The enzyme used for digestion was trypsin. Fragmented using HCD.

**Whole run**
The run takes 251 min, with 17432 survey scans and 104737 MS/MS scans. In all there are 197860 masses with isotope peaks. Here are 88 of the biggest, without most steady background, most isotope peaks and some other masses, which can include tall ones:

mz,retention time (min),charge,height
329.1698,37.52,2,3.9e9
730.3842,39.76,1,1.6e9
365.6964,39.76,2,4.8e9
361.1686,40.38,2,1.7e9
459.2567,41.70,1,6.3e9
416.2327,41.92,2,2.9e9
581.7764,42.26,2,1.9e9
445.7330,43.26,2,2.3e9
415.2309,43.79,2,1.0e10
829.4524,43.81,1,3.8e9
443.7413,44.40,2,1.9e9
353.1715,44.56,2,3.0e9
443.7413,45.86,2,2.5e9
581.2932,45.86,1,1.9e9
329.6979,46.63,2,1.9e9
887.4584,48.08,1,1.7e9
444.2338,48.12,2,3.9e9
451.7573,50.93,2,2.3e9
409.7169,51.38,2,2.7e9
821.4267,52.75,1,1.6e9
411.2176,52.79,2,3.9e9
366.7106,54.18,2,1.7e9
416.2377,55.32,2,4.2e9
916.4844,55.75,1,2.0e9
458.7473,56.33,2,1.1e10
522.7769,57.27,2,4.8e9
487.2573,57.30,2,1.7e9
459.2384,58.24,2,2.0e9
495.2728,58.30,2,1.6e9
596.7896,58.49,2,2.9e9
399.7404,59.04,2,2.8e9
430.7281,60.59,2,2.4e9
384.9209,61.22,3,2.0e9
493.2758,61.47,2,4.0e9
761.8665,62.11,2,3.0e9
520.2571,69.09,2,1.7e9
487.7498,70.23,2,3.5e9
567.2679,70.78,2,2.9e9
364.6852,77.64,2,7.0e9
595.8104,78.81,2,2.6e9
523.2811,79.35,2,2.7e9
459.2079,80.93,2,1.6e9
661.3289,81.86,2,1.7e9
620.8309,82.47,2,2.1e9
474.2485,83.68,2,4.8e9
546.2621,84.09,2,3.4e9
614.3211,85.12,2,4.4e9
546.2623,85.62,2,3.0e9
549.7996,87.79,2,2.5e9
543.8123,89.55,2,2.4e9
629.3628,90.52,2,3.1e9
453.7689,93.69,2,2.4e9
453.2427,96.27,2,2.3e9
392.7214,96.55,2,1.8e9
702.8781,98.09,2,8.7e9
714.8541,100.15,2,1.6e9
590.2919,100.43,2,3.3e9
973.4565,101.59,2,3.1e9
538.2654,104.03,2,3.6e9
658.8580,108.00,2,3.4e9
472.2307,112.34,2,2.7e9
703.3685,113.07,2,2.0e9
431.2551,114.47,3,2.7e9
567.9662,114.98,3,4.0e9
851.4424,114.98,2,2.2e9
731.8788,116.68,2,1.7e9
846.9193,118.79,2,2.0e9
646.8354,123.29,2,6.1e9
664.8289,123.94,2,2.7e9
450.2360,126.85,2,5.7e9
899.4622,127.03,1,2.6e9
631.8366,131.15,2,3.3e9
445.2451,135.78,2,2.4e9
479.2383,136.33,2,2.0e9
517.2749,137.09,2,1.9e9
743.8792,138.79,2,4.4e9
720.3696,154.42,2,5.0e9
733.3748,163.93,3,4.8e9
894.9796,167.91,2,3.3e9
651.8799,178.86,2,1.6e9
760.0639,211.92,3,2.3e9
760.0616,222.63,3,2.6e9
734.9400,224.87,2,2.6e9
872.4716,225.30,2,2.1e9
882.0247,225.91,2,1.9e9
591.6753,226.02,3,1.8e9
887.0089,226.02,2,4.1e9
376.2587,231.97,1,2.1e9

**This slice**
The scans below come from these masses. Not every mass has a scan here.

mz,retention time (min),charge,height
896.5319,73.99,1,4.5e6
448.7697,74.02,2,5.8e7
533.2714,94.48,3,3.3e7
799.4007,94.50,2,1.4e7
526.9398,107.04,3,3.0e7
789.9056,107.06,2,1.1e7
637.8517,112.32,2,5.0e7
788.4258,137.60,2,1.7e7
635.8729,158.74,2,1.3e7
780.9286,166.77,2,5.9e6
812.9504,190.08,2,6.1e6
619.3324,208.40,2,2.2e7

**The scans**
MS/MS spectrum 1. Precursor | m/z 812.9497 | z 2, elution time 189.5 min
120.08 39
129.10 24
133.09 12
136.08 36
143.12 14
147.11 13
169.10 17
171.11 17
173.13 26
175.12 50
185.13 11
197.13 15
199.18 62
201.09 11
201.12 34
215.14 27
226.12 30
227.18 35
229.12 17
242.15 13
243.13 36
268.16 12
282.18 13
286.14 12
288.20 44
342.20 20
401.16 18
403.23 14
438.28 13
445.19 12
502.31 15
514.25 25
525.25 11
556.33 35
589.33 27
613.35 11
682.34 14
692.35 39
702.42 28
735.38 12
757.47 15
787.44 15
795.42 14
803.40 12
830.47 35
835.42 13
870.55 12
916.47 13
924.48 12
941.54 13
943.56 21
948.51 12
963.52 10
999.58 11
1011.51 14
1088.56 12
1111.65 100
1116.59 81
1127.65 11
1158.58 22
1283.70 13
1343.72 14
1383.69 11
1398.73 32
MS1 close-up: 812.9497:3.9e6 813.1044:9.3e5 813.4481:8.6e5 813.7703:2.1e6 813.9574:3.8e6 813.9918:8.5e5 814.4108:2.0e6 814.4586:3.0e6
Shortlist: {"LLDGDPALQLSVDLR": 0.99}
Explained peaks:
120.08 39 n/a
129.10 24 n/a
133.09 12 n/a
136.08 36 n/a
143.12 14 n/a
147.11 13 n/a
169.10 17 PA internal
171.11 17 n/a
173.13 26 LS-CO internal
175.12 50 y1
185.13 11 AL internal
197.13 15 n/a
199.18 62 a2
201.09 11 n/a
201.12 34 LS internal
215.14 27 n/a
226.12 30 n/a
227.18 35 b2
229.12 17 LD internal
242.15 13 LQ internal
243.13 36 n/a
268.16 12 n/a
282.18 13 PAL internal
286.14 12 LDG internal
288.20 44 y2
342.20 20 b3
401.16 18 LDGD internal
403.23 14 y3
438.28 13 n/a
445.19 12 n/a
502.31 15 n/a
514.25 25 b5
525.25 11 n/a
556.33 35 y10(2+)
589.33 27 y5
613.35 11 n/a
682.34 14 b7
692.35 39 n/a
702.42 28 y6
735.38 12 n/a
757.47 15 n/a
787.44 15 n/a
795.42 14 n/a
803.40 12 n/a
830.47 35 y7
835.42 13 n/a
870.55 12 n/a
916.47 13 n/a
924.48 12 n/a
941.54 13 n/a
943.56 21 y8
948.51 12 n/a
963.52 10 n/a
999.58 11 n/a
1011.51 14 n/a
1088.56 12 n/a
1111.65 100 y10
1116.59 81 n/a
1127.65 11 n/a
1158.58 22 n/a
1283.70 13 y12
1343.72 14 n/a
1383.69 11 n/a
1398.73 32 y13

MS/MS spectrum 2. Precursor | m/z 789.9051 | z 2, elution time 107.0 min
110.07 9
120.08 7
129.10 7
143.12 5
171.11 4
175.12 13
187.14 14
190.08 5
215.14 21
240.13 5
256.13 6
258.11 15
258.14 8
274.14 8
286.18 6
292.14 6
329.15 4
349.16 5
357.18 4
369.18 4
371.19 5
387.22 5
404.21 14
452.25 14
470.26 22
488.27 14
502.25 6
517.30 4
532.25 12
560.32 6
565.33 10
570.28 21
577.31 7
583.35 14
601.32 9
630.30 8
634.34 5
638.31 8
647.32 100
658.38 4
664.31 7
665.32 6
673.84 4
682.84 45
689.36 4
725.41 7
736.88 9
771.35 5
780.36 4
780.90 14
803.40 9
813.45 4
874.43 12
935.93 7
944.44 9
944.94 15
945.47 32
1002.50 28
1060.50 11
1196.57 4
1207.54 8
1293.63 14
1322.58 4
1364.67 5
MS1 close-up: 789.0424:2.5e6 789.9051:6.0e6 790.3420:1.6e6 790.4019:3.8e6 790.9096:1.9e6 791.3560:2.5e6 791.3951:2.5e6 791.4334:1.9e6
Shortlist: {"TIAPGHGPAISESWR": 0.99}
Explained peaks:
110.07 9 imm. H
120.08 7 n/a
129.10 7 n/a
143.12 5 n/a
171.11 4 n/a
175.12 13 y1
187.14 14 a2
190.08 5 n/a
215.14 21 b2
240.13 5 n/a
256.13 6 n/a
258.11 15 n/a
258.14 8 n/a
274.14 8 n/a
286.18 6 b3
292.14 6 PGH internal
329.15 4 n/a
349.16 5 PGHG internal
357.18 4 n/a
369.18 4 n/a
371.19 5 n/a
387.22 5 n/a
404.21 14 n/a
452.25 14 n/a
470.26 22 n/a
488.27 14 n/a
502.25 6 n/a
517.30 4 n/a
532.25 12 n/a
560.32 6 n/a
565.33 10 n/a
570.28 21 y10(2+)
577.31 7 b6
583.35 14 n/a
601.32 9 n/a
630.30 8 n/a
634.34 5 n/a
638.31 8 y12-H2O(2+)
647.32 100 y12(2+)
658.38 4 n/a
664.31 7 y5
665.32 6 n/a
673.84 4 y13-H2O(2+)
682.84 45 y13(2+)
689.36 4 n/a
725.41 7 n/a
736.88 9 n/a
771.35 5 n/a
780.36 4 n/a
780.90 14 precursor-H2O(2+)
803.40 9 n/a
813.45 4 n/a
874.43 12 n/a
935.93 7 n/a
944.44 9 n/a
944.94 15 n/a
945.47 32 y8
1002.50 28 n/a
1060.50 11 n/a
1196.57 4 y11
1207.54 8 n/a
1293.63 14 y12
1322.58 4 n/a
1364.67 5 y13

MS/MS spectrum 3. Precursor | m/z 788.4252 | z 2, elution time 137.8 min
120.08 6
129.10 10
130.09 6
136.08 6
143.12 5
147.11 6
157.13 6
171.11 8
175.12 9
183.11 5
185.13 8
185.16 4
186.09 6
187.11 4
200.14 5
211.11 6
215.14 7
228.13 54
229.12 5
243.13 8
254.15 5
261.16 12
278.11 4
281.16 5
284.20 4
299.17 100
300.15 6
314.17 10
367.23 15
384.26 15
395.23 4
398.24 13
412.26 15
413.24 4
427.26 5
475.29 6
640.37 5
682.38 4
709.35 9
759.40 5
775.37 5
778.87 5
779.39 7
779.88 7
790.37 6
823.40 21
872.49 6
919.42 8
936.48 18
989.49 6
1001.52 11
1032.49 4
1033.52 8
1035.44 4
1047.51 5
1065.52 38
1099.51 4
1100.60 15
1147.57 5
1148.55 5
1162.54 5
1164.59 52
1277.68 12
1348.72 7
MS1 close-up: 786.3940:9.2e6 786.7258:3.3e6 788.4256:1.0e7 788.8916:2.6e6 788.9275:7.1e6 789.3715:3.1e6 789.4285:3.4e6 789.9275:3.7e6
Shortlist: {"LNAIVELNSM[Oxidation]TINK": 0.99}
Explained peaks:
120.08 6 n/a
129.10 10 y1-H2O
130.09 6 y1-NH3
136.08 6 n/a
143.12 5 n/a
147.11 6 y1
157.13 6 AI-CO internal
171.11 8 n/a
175.12 9 n/a
183.11 5 n/a
185.13 8 AI internal
185.16 4 n/a
186.09 6 NA internal
187.11 4 n/a
200.14 5 a2
211.11 6 b2-NH3
215.14 7 TI internal
228.13 54 b2
229.12 5 VE internal
243.13 8 EL internal
254.15 5 n/a
261.16 12 y2
278.11 4 n/a
281.16 5 b3-H2O
284.20 4 AIV internal
299.17 100 b3
300.15 6 n/a
314.17 10 n/a
367.23 15 n/a
384.26 15 a4
395.23 4 b4-NH3
398.24 13 NAIV internal
412.26 15 b4
413.24 4 AIVE internal
427.26 5 n/a
475.29 6 y4
640.37 5 b6
682.38 4 n/a
709.35 9 y6
759.40 5 y7-CH4SO
775.37 5 n/a
778.87 5 n/a
779.39 7 n/a
779.88 7 n/a
790.37 6 n/a
823.40 21 y7
872.49 6 y8-CH4SO
919.42 8 n/a
936.48 18 y8
989.49 6 n/a
1001.52 11 y9-CH4SO
1032.49 4 n/a
1033.52 8 n/a
1035.44 4 n/a
1047.51 5 y9-H2O
1065.52 38 y9
1099.51 4 n/a
1100.60 15 y10-CH4SO
1147.57 5 y10-NH3
1148.55 5 y10-NH3+i
1162.54 5 n/a
1164.59 52 y10
1277.68 12 y11
1348.72 7 y12

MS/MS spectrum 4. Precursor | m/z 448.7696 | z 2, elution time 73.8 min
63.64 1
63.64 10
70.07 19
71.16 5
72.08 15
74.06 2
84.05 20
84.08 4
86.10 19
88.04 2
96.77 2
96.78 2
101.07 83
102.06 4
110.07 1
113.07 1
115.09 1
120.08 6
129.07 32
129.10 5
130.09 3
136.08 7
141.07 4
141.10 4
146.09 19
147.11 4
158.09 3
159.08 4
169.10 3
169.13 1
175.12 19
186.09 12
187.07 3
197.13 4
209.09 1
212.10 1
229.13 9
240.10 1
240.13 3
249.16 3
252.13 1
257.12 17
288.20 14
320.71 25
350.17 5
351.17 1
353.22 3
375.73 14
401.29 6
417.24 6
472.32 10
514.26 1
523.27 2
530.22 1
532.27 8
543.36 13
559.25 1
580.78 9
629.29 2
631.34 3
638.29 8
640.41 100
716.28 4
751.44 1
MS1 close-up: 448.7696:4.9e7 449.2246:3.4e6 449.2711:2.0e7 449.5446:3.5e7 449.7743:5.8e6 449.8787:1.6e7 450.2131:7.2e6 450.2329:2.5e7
Shortlist: {"AGQPAALIR": 0.95}
Explained peaks:
63.64 1 n/a
63.64 10 n/a
70.07 19 imm. P
71.16 5 n/a
72.08 15 n/a
74.06 2 n/a
84.05 20 imm. Q-NH3
84.08 4 n/a
86.10 19 imm. L/I
88.04 2 n/a
96.77 2 n/a
96.78 2 n/a
101.07 83 a2
102.06 4 n/a
110.07 1 n/a
113.07 1 n/a
115.09 1 n/a
120.08 6 n/a
129.07 32 b2
129.10 5 n/a
130.09 3 n/a
136.08 7 n/a
141.07 4 n/a
141.10 4 PA-CO internal
146.09 19 n/a
147.11 4 n/a
158.09 3 y1-NH3
159.08 4 n/a
169.10 3 PA internal
169.13 1 n/a
175.12 19 y1
186.09 12 GQ internal
187.07 3 n/a
197.13 4 n/a
209.09 1 n/a
212.10 1 n/a
229.13 9 a3
240.10 1 b3-NH3
240.13 3 PAA internal
249.16 3 n/a
252.13 1 n/a
257.12 17 b3
288.20 14 y2
320.71 25 y6(2+)
350.17 5 n/a
351.17 1 n/a
353.22 3 PAAL internal
375.73 14 n/a
401.29 6 y3
417.24 6 n/a
472.32 10 y4
514.26 1 n/a
523.27 2 n/a
530.22 1 n/a
532.27 8 n/a
543.36 13 y5
559.25 1 n/a
580.78 9 n/a
629.29 2 n/a
631.34 3 n/a
638.29 8 n/a
640.41 100 y6
716.28 4 n/a
751.44 1 y7-NH3
Likely also present: ADDREEVDELR, charge 3, m/z 449.54; its peaks: b2 187.07, y3 417.24, y4 532.27, y5 631.34, b6 716.28

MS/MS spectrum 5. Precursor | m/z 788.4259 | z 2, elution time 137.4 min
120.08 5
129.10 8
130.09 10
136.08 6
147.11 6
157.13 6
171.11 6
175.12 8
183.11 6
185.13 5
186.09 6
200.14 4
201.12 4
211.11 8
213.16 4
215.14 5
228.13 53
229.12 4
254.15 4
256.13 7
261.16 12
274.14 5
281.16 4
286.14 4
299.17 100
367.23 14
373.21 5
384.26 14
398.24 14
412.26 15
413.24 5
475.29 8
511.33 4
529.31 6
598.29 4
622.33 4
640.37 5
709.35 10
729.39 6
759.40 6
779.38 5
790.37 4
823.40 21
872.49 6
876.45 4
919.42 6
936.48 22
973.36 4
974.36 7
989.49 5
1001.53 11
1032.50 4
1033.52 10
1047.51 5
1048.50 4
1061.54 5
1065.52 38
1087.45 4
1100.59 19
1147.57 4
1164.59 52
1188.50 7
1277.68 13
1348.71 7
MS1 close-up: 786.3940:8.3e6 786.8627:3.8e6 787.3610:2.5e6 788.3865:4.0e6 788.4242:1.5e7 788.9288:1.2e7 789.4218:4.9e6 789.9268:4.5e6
The same precursor as scan 3 and at about the same time. Shared peaks include that scan's y4, y6, y7, y8, y9, y10, y11 and y12.
Shortlist: {"LNAIVELNSM[Oxidation]TINK": 0.99}
Explained peaks:
120.08 5 n/a
129.10 8 y1-H2O
130.09 10 y1-NH3
136.08 6 n/a
147.11 6 y1
157.13 6 AI-CO internal
171.11 6 n/a
175.12 8 n/a
183.11 6 n/a
185.13 5 AI internal
186.09 6 NA internal
200.14 4 a2
201.12 4 VE-CO internal
211.11 8 b2-NH3
213.16 4 IV internal
215.14 5 TI internal
228.13 53 b2
229.12 4 VE internal
254.15 4 n/a
256.13 7 n/a
261.16 12 y2
274.14 5 n/a
281.16 4 b3-H2O
286.14 4 n/a
299.17 100 b3
367.23 14 n/a
373.21 5 n/a
384.26 14 a4
398.24 14 NAIV internal
412.26 15 b4
413.24 5 AIVE internal
475.29 8 y4
511.33 4 b5
529.31 6 n/a
598.29 4 n/a
622.33 4 n/a
640.37 5 b6
709.35 10 y6
729.39 6 n/a
759.40 6 y7-CH4SO
779.38 5 n/a
790.37 4 n/a
823.40 21 y7
872.49 6 y8-CH4SO
876.45 4 n/a
919.42 6 n/a
936.48 22 y8
973.36 4 n/a
974.36 7 n/a
989.49 5 n/a
1001.53 11 y9-CH4SO
1032.50 4 n/a
1033.52 10 n/a
1047.51 5 y9-H2O
1048.50 4 y9-NH3
1061.54 5 n/a
1065.52 38 y9
1087.45 4 n/a
1100.59 19 y10-CH4SO
1147.57 4 y10-NH3
1164.59 52 y10
1188.50 7 n/a
1277.68 13 y11
1348.71 7 y12

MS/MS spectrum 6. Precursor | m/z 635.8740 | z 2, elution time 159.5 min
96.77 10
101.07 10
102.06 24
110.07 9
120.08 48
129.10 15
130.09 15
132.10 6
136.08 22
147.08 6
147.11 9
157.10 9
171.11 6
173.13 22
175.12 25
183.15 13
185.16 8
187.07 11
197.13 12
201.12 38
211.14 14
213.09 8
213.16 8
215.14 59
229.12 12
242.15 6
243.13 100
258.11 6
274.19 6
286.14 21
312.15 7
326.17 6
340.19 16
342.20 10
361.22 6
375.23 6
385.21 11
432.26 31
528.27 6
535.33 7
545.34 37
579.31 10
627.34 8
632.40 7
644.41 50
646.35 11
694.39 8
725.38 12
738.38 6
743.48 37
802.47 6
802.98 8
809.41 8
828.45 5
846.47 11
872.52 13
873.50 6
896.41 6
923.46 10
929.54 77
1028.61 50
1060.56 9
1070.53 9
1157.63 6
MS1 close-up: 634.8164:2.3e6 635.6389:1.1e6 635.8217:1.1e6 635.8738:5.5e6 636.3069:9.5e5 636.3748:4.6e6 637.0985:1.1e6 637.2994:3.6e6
Shortlist: {"LEVGEVVLGTVR": 0.99}
Explained peaks:
96.77 10 n/a
101.07 10 n/a
102.06 24 imm. E
110.07 9 n/a
120.08 48 n/a
129.10 15 VG-CO internal
130.09 15 n/a
132.10 6 n/a
136.08 22 n/a
147.08 6 n/a
147.11 9 n/a
157.10 9 VG internal
171.11 6 LG internal
173.13 22 TV-CO internal
175.12 25 y1
183.15 13 n/a
185.16 8 VL-CO internal
187.07 11 GE internal
197.13 12 n/a
201.12 38 TV internal
211.14 14 n/a
213.09 8 n/a
213.16 8 VL internal
215.14 59 a2
229.12 12 EV internal
242.15 6 n/a
243.13 100 b2
258.11 6 n/a
274.19 6 y2
286.14 21 EVG internal
312.15 7 n/a
326.17 6 n/a
340.19 16 n/a
342.20 10 b3
361.22 6 n/a
375.23 6 y3
385.21 11 VGEV internal
432.26 31 y4
528.27 6 b5
535.33 7 n/a
545.34 37 y5
579.31 10 n/a
627.34 8 n/a
632.40 7 n/a
644.41 50 y6
646.35 11 n/a
694.39 8 n/a
725.38 12 n/a
738.38 6 n/a
743.48 37 y7
802.47 6 n/a
802.98 8 n/a
809.41 8 n/a
828.45 5 n/a
846.47 11 n/a
872.52 13 y8
873.50 6 n/a
896.41 6 n/a
923.46 10 n/a
929.54 77 y9
1028.61 50 y10
1060.56 9 n/a
1070.53 9 n/a
1157.63 6 n/a

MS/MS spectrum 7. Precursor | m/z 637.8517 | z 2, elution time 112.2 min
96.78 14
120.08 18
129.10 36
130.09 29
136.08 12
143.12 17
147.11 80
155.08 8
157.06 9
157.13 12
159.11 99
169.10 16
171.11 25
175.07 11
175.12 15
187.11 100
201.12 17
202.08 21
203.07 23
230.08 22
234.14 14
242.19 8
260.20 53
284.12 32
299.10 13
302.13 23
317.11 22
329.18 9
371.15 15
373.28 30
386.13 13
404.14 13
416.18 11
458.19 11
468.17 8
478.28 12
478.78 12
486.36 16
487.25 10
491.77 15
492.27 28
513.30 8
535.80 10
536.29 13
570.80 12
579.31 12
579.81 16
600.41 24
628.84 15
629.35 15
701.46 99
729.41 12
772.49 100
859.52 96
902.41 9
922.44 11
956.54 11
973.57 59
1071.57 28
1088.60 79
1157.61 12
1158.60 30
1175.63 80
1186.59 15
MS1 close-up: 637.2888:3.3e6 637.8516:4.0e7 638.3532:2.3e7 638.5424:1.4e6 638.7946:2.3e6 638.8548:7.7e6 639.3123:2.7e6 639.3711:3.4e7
Shortlist: {"VSDNSATNLLIK": 0.99}
Explained peaks:
96.78 14 n/a
120.08 18 n/a
129.10 36 y1-H2O
130.09 29 y1-NH3
136.08 12 n/a
143.12 17 n/a
147.11 80 y1
155.08 8 n/a
157.06 9 n/a
157.13 12 n/a
159.11 99 a2
169.10 16 b2-H2O
171.11 25 n/a
175.07 11 SD-CO internal
175.12 15 n/a
187.11 100 b2
201.12 17 n/a
202.08 21 NS internal
203.07 23 SD internal
230.08 22 DN internal
234.14 14 n/a
242.19 8 y2-H2O
260.20 53 y2
284.12 32 b3-H2O
299.10 13 SDN-H2O internal
302.13 23 b3
317.11 22 SDN internal
329.18 9 TNL internal
371.15 15 n/a
373.28 30 y3
386.13 13 n/a
404.14 13 SDNS internal
416.18 11 b4
458.19 11 n/a
468.17 8 n/a
478.28 12 y9-H2O(2+)
478.78 12 y9-NH3(2+)
486.36 16 y4
487.25 10 n/a
491.77 15 n/a
492.27 28 n/a
513.30 8 n/a
535.80 10 y10-H2O(2+)
536.29 13 y10-NH3(2+)
570.80 12 n/a
579.31 12 y11-H2O(2+)
579.81 16 y11-NH3(2+)
600.41 24 y5
628.84 15 precursor-H2O(2+)
629.35 15 precursor-H2O(2+)+i
701.46 99 y6
729.41 12 n/a
772.49 100 y7
859.52 96 y8
902.41 9 n/a
922.44 11 n/a
956.54 11 y9-NH3
973.57 59 y9
1071.57 28 y10-NH3
1088.60 79 y10
1157.61 12 y11-H2O
1158.60 30 y11-NH3
1175.63 80 y11
1186.59 15 n/a

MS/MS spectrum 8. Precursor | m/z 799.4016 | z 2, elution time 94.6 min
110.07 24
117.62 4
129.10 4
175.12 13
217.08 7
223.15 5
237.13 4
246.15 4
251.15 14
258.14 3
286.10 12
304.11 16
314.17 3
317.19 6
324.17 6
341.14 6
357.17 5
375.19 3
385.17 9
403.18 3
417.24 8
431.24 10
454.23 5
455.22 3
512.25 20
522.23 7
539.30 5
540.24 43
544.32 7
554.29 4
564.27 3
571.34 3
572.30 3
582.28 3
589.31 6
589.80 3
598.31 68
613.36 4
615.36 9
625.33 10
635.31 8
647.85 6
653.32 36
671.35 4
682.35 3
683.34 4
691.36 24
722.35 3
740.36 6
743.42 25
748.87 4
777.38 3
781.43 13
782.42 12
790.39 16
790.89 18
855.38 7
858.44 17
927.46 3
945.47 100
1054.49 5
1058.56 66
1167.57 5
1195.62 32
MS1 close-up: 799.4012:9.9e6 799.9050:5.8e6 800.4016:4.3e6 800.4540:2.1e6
Shortlist: {"TDSVHLSDQAINAAR": 0.99}
Explained peaks:
110.07 24 imm. H
117.62 4 n/a
129.10 4 n/a
175.12 13 y1
217.08 7 b2
223.15 5 HL-CO internal
237.13 4 VH internal
246.15 4 y2
251.15 14 HL internal
258.14 3 n/a
286.10 12 b3-H2O
304.11 16 b3
314.17 3 n/a
317.19 6 y3
324.17 6 SVH internal
341.14 6 n/a
357.17 5 n/a
375.19 3 a4
385.17 9 b4-H2O
403.18 3 b4
417.24 8 n/a
431.24 10 y4
454.23 5 n/a
455.22 3 n/a
512.25 20 a5
522.23 7 b5-H2O
539.30 5 n/a
540.24 43 b5
544.32 7 y5
554.29 4 n/a
564.27 3 n/a
571.34 3 n/a
572.30 3 n/a
582.28 3 n/a
589.31 6 y11-H2O(2+)
589.80 3 y11-NH3(2+)
598.31 68 y11(2+)
613.36 4 n/a
615.36 9 y6
625.33 10 a6
635.31 8 b6-H2O
647.85 6 y12(2+)
653.32 36 b6
671.35 4 n/a
682.35 3 y13-H2O(2+)
683.34 4 n/a
691.36 24 y13(2+)
722.35 3 b7-H2O
740.36 6 b7
743.42 25 y7
748.87 4 y14(2+)
777.38 3 n/a
781.43 13 n/a
782.42 12 n/a
790.39 16 precursor-H2O(2+)
790.89 18 precursor-NH3(2+)
855.38 7 b8
858.44 17 y8
927.46 3 y9-H2O
945.47 100 y9
1054.49 5 b10
1058.56 66 y10
1167.57 5 b11
1195.62 32 y11

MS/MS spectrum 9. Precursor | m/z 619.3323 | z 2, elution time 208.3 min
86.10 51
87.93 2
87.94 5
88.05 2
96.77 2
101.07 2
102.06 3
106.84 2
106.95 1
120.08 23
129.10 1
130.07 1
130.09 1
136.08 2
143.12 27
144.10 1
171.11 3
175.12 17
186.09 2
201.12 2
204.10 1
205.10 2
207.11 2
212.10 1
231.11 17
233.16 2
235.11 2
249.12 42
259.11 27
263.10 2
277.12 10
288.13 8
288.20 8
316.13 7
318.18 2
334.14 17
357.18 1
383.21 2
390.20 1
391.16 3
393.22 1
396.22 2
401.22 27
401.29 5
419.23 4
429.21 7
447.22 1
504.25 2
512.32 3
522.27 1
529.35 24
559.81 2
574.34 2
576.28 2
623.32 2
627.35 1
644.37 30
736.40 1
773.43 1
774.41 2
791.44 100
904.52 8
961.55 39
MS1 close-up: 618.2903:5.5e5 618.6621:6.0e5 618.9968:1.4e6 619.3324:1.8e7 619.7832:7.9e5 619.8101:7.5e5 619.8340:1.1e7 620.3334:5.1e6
Shortlist: {"EFGIFDQLIR": 0.99}
Explained peaks:
86.10 51 imm. L/I
87.93 2 n/a
87.94 5 n/a
88.05 2 n/a
96.77 2 n/a
101.07 2 imm. Q
102.06 3 a1
106.84 2 n/a
106.95 1 n/a
120.08 23 imm. F
129.10 1 n/a
130.07 1 n/a
130.09 1 n/a
136.08 2 n/a
143.12 27 GI-CO internal
144.10 1 n/a
171.11 3 GI internal
175.12 17 y1
186.09 2 n/a
201.12 2 n/a
204.10 1 n/a
205.10 2 FG internal
207.11 2 n/a
212.10 1 n/a
231.11 17 n/a
233.16 2 n/a
235.11 2 FD-CO internal
249.12 42 a2
259.11 27 b2-H2O
263.10 2 FD internal
277.12 10 b2
288.13 8 n/a
288.20 8 y2
316.13 7 b3-H2O
318.18 2 FGI internal
334.14 17 b3
357.18 1 DQL internal
383.21 2 n/a
390.20 1 n/a
391.16 3 FDQ internal
393.22 1 n/a
396.22 2 y6(2+)
401.22 27 n/a
401.29 5 y3
419.23 4 a4
429.21 7 b4-H2O
447.22 1 b4
504.25 2 IFDQ internal
512.32 3 y4-NH3
522.27 1 n/a
529.35 24 y4
559.81 2 n/a
574.34 2 n/a
576.28 2 b5-H2O
623.32 2 n/a
627.35 1 y5-NH3
644.37 30 y5
736.40 1 n/a
773.43 1 y6-H2O
774.41 2 y6-NH3
791.44 100 y6
904.52 8 y7
961.55 39 y8

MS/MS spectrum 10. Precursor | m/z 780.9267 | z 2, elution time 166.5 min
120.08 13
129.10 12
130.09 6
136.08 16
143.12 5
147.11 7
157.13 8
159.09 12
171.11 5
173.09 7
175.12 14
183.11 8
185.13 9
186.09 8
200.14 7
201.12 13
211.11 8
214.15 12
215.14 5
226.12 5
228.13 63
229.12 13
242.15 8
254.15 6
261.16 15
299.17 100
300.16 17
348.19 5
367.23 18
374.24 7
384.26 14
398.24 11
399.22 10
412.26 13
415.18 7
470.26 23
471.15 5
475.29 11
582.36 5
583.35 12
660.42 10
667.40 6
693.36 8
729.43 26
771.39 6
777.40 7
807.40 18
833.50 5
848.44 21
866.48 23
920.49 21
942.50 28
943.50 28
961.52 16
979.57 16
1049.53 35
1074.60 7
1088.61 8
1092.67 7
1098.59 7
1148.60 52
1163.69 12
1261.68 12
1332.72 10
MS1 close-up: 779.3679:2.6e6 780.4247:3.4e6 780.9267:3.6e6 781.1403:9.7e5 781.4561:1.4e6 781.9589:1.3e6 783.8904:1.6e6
Shortlist: {"LNAIVELNSMTINK isolated at M+1": 0.99}
Explained peaks:
120.08 13 n/a
129.10 12 y1-H2O
130.09 6 y1-NH3
136.08 16 n/a
143.12 5 n/a
147.11 7 y1
157.13 8 AI-CO internal
159.09 12 n/a
171.11 5 n/a
173.09 7 n/a
175.12 14 n/a
183.11 8 n/a
185.13 9 AI internal
186.09 8 NA internal
200.14 7 a2
201.12 13 VE-CO internal
211.11 8 b2-NH3
214.15 12 n/a
215.14 5 TI internal
226.12 5 n/a
228.13 63 b2
229.12 13 VE internal
242.15 8 n/a
254.15 6 n/a
261.16 15 y2
299.17 100 b3
300.16 17 n/a
348.19 5 n/a
367.23 18 n/a
374.24 7 y3
384.26 14 a4
398.24 11 NAIV internal
399.22 10 n/a
412.26 13 b4
415.18 7 n/a
470.26 23 n/a
471.15 5 n/a
475.29 11 y4
582.36 5 n/a
583.35 12 n/a
660.42 10 n/a
667.40 6 n/a
693.36 8 y6
729.43 26 n/a
771.39 6 n/a
777.40 7 n/a
807.40 18 y7
833.50 5 n/a
848.44 21 n/a
866.48 23 n/a
920.49 21 y8
942.50 28 n/a
943.50 28 n/a
961.52 16 n/a
979.57 16 n/a
1049.53 35 y9
1074.60 7 n/a
1088.61 8 n/a
1092.67 7 n/a
1098.59 7 n/a
1148.60 52 y10
1163.69 12 n/a
1261.68 12 y11
1332.72 10 y12

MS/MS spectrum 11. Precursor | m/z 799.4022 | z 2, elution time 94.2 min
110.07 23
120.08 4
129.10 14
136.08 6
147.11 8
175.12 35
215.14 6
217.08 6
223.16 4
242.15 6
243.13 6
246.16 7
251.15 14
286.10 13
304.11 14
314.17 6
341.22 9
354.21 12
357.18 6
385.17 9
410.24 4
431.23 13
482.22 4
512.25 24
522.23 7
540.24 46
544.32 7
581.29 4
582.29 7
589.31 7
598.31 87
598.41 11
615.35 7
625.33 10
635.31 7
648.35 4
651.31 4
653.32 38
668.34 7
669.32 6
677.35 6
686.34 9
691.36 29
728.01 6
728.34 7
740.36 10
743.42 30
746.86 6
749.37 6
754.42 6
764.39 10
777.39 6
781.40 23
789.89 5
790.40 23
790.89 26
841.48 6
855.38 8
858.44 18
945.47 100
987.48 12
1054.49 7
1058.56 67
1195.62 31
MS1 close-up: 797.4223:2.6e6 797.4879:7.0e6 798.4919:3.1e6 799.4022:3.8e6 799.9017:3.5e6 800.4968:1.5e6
The same precursor as scan 8 and at about the same time. Recurring here: that scan's y6, y7, y8, y9, y10, y11, y11(2+) and y13(2+).
Shortlist: {"TDSVHLSDQAINAAR": 0.99}
Explained peaks:
110.07 23 imm. H
120.08 4 n/a
129.10 14 n/a
136.08 6 n/a
147.11 8 n/a
175.12 35 y1
215.14 6 n/a
217.08 6 b2
223.16 4 HL-CO internal
242.15 6 n/a
243.13 6 n/a
246.16 7 y2
251.15 14 HL internal
286.10 13 b3-H2O
304.11 14 b3
314.17 6 n/a
341.22 9 n/a
354.21 12 n/a
357.18 6 n/a
385.17 9 b4-H2O
410.24 4 n/a
431.23 13 y4
482.22 4 n/a
512.25 24 a5
522.23 7 b5-H2O
540.24 46 b5
544.32 7 y5
581.29 4 n/a
582.29 7 n/a
589.31 7 y11-H2O(2+)
598.31 87 y11(2+)
598.41 11 n/a
615.35 7 y6
625.33 10 a6
635.31 7 b6-H2O
648.35 4 n/a
651.31 4 n/a
653.32 38 b6
668.34 7 n/a
669.32 6 n/a
677.35 6 n/a
686.34 9 n/a
691.36 29 y13(2+)
728.01 6 n/a
728.34 7 n/a
740.36 10 b7
743.42 30 y7
746.86 6 n/a
749.37 6 n/a
754.42 6 n/a
764.39 10 n/a
777.39 6 n/a
781.40 23 n/a
789.89 5 n/a
790.40 23 precursor-H2O(2+)
790.89 26 precursor-NH3(2+)
841.48 6 n/a
855.38 8 b8
858.44 18 y8
945.47 100 y9
987.48 12 n/a
1054.49 7 b10
1058.56 67 y10
1195.62 31 y11

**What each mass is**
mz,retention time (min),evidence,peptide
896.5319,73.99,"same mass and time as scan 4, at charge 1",AGQPAALIR
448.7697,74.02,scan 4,AGQPAALIR
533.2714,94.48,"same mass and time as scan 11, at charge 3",TDSVHLSDQAINAAR
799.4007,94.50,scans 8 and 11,TDSVHLSDQAINAAR
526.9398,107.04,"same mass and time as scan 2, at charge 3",TIAPGHGPAISESWR
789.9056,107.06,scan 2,TIAPGHGPAISESWR
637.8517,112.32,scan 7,VSDNSATNLLIK
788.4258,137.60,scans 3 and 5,LNAIVELNSM[Oxidation]TINK
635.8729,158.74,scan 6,LEVGEVVLGTVR
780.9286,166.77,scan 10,LNAIVELNSMTINK isolated at M+1
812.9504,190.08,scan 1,LLDGDPALQLSVDLR
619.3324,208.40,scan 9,EFGIFDQLIR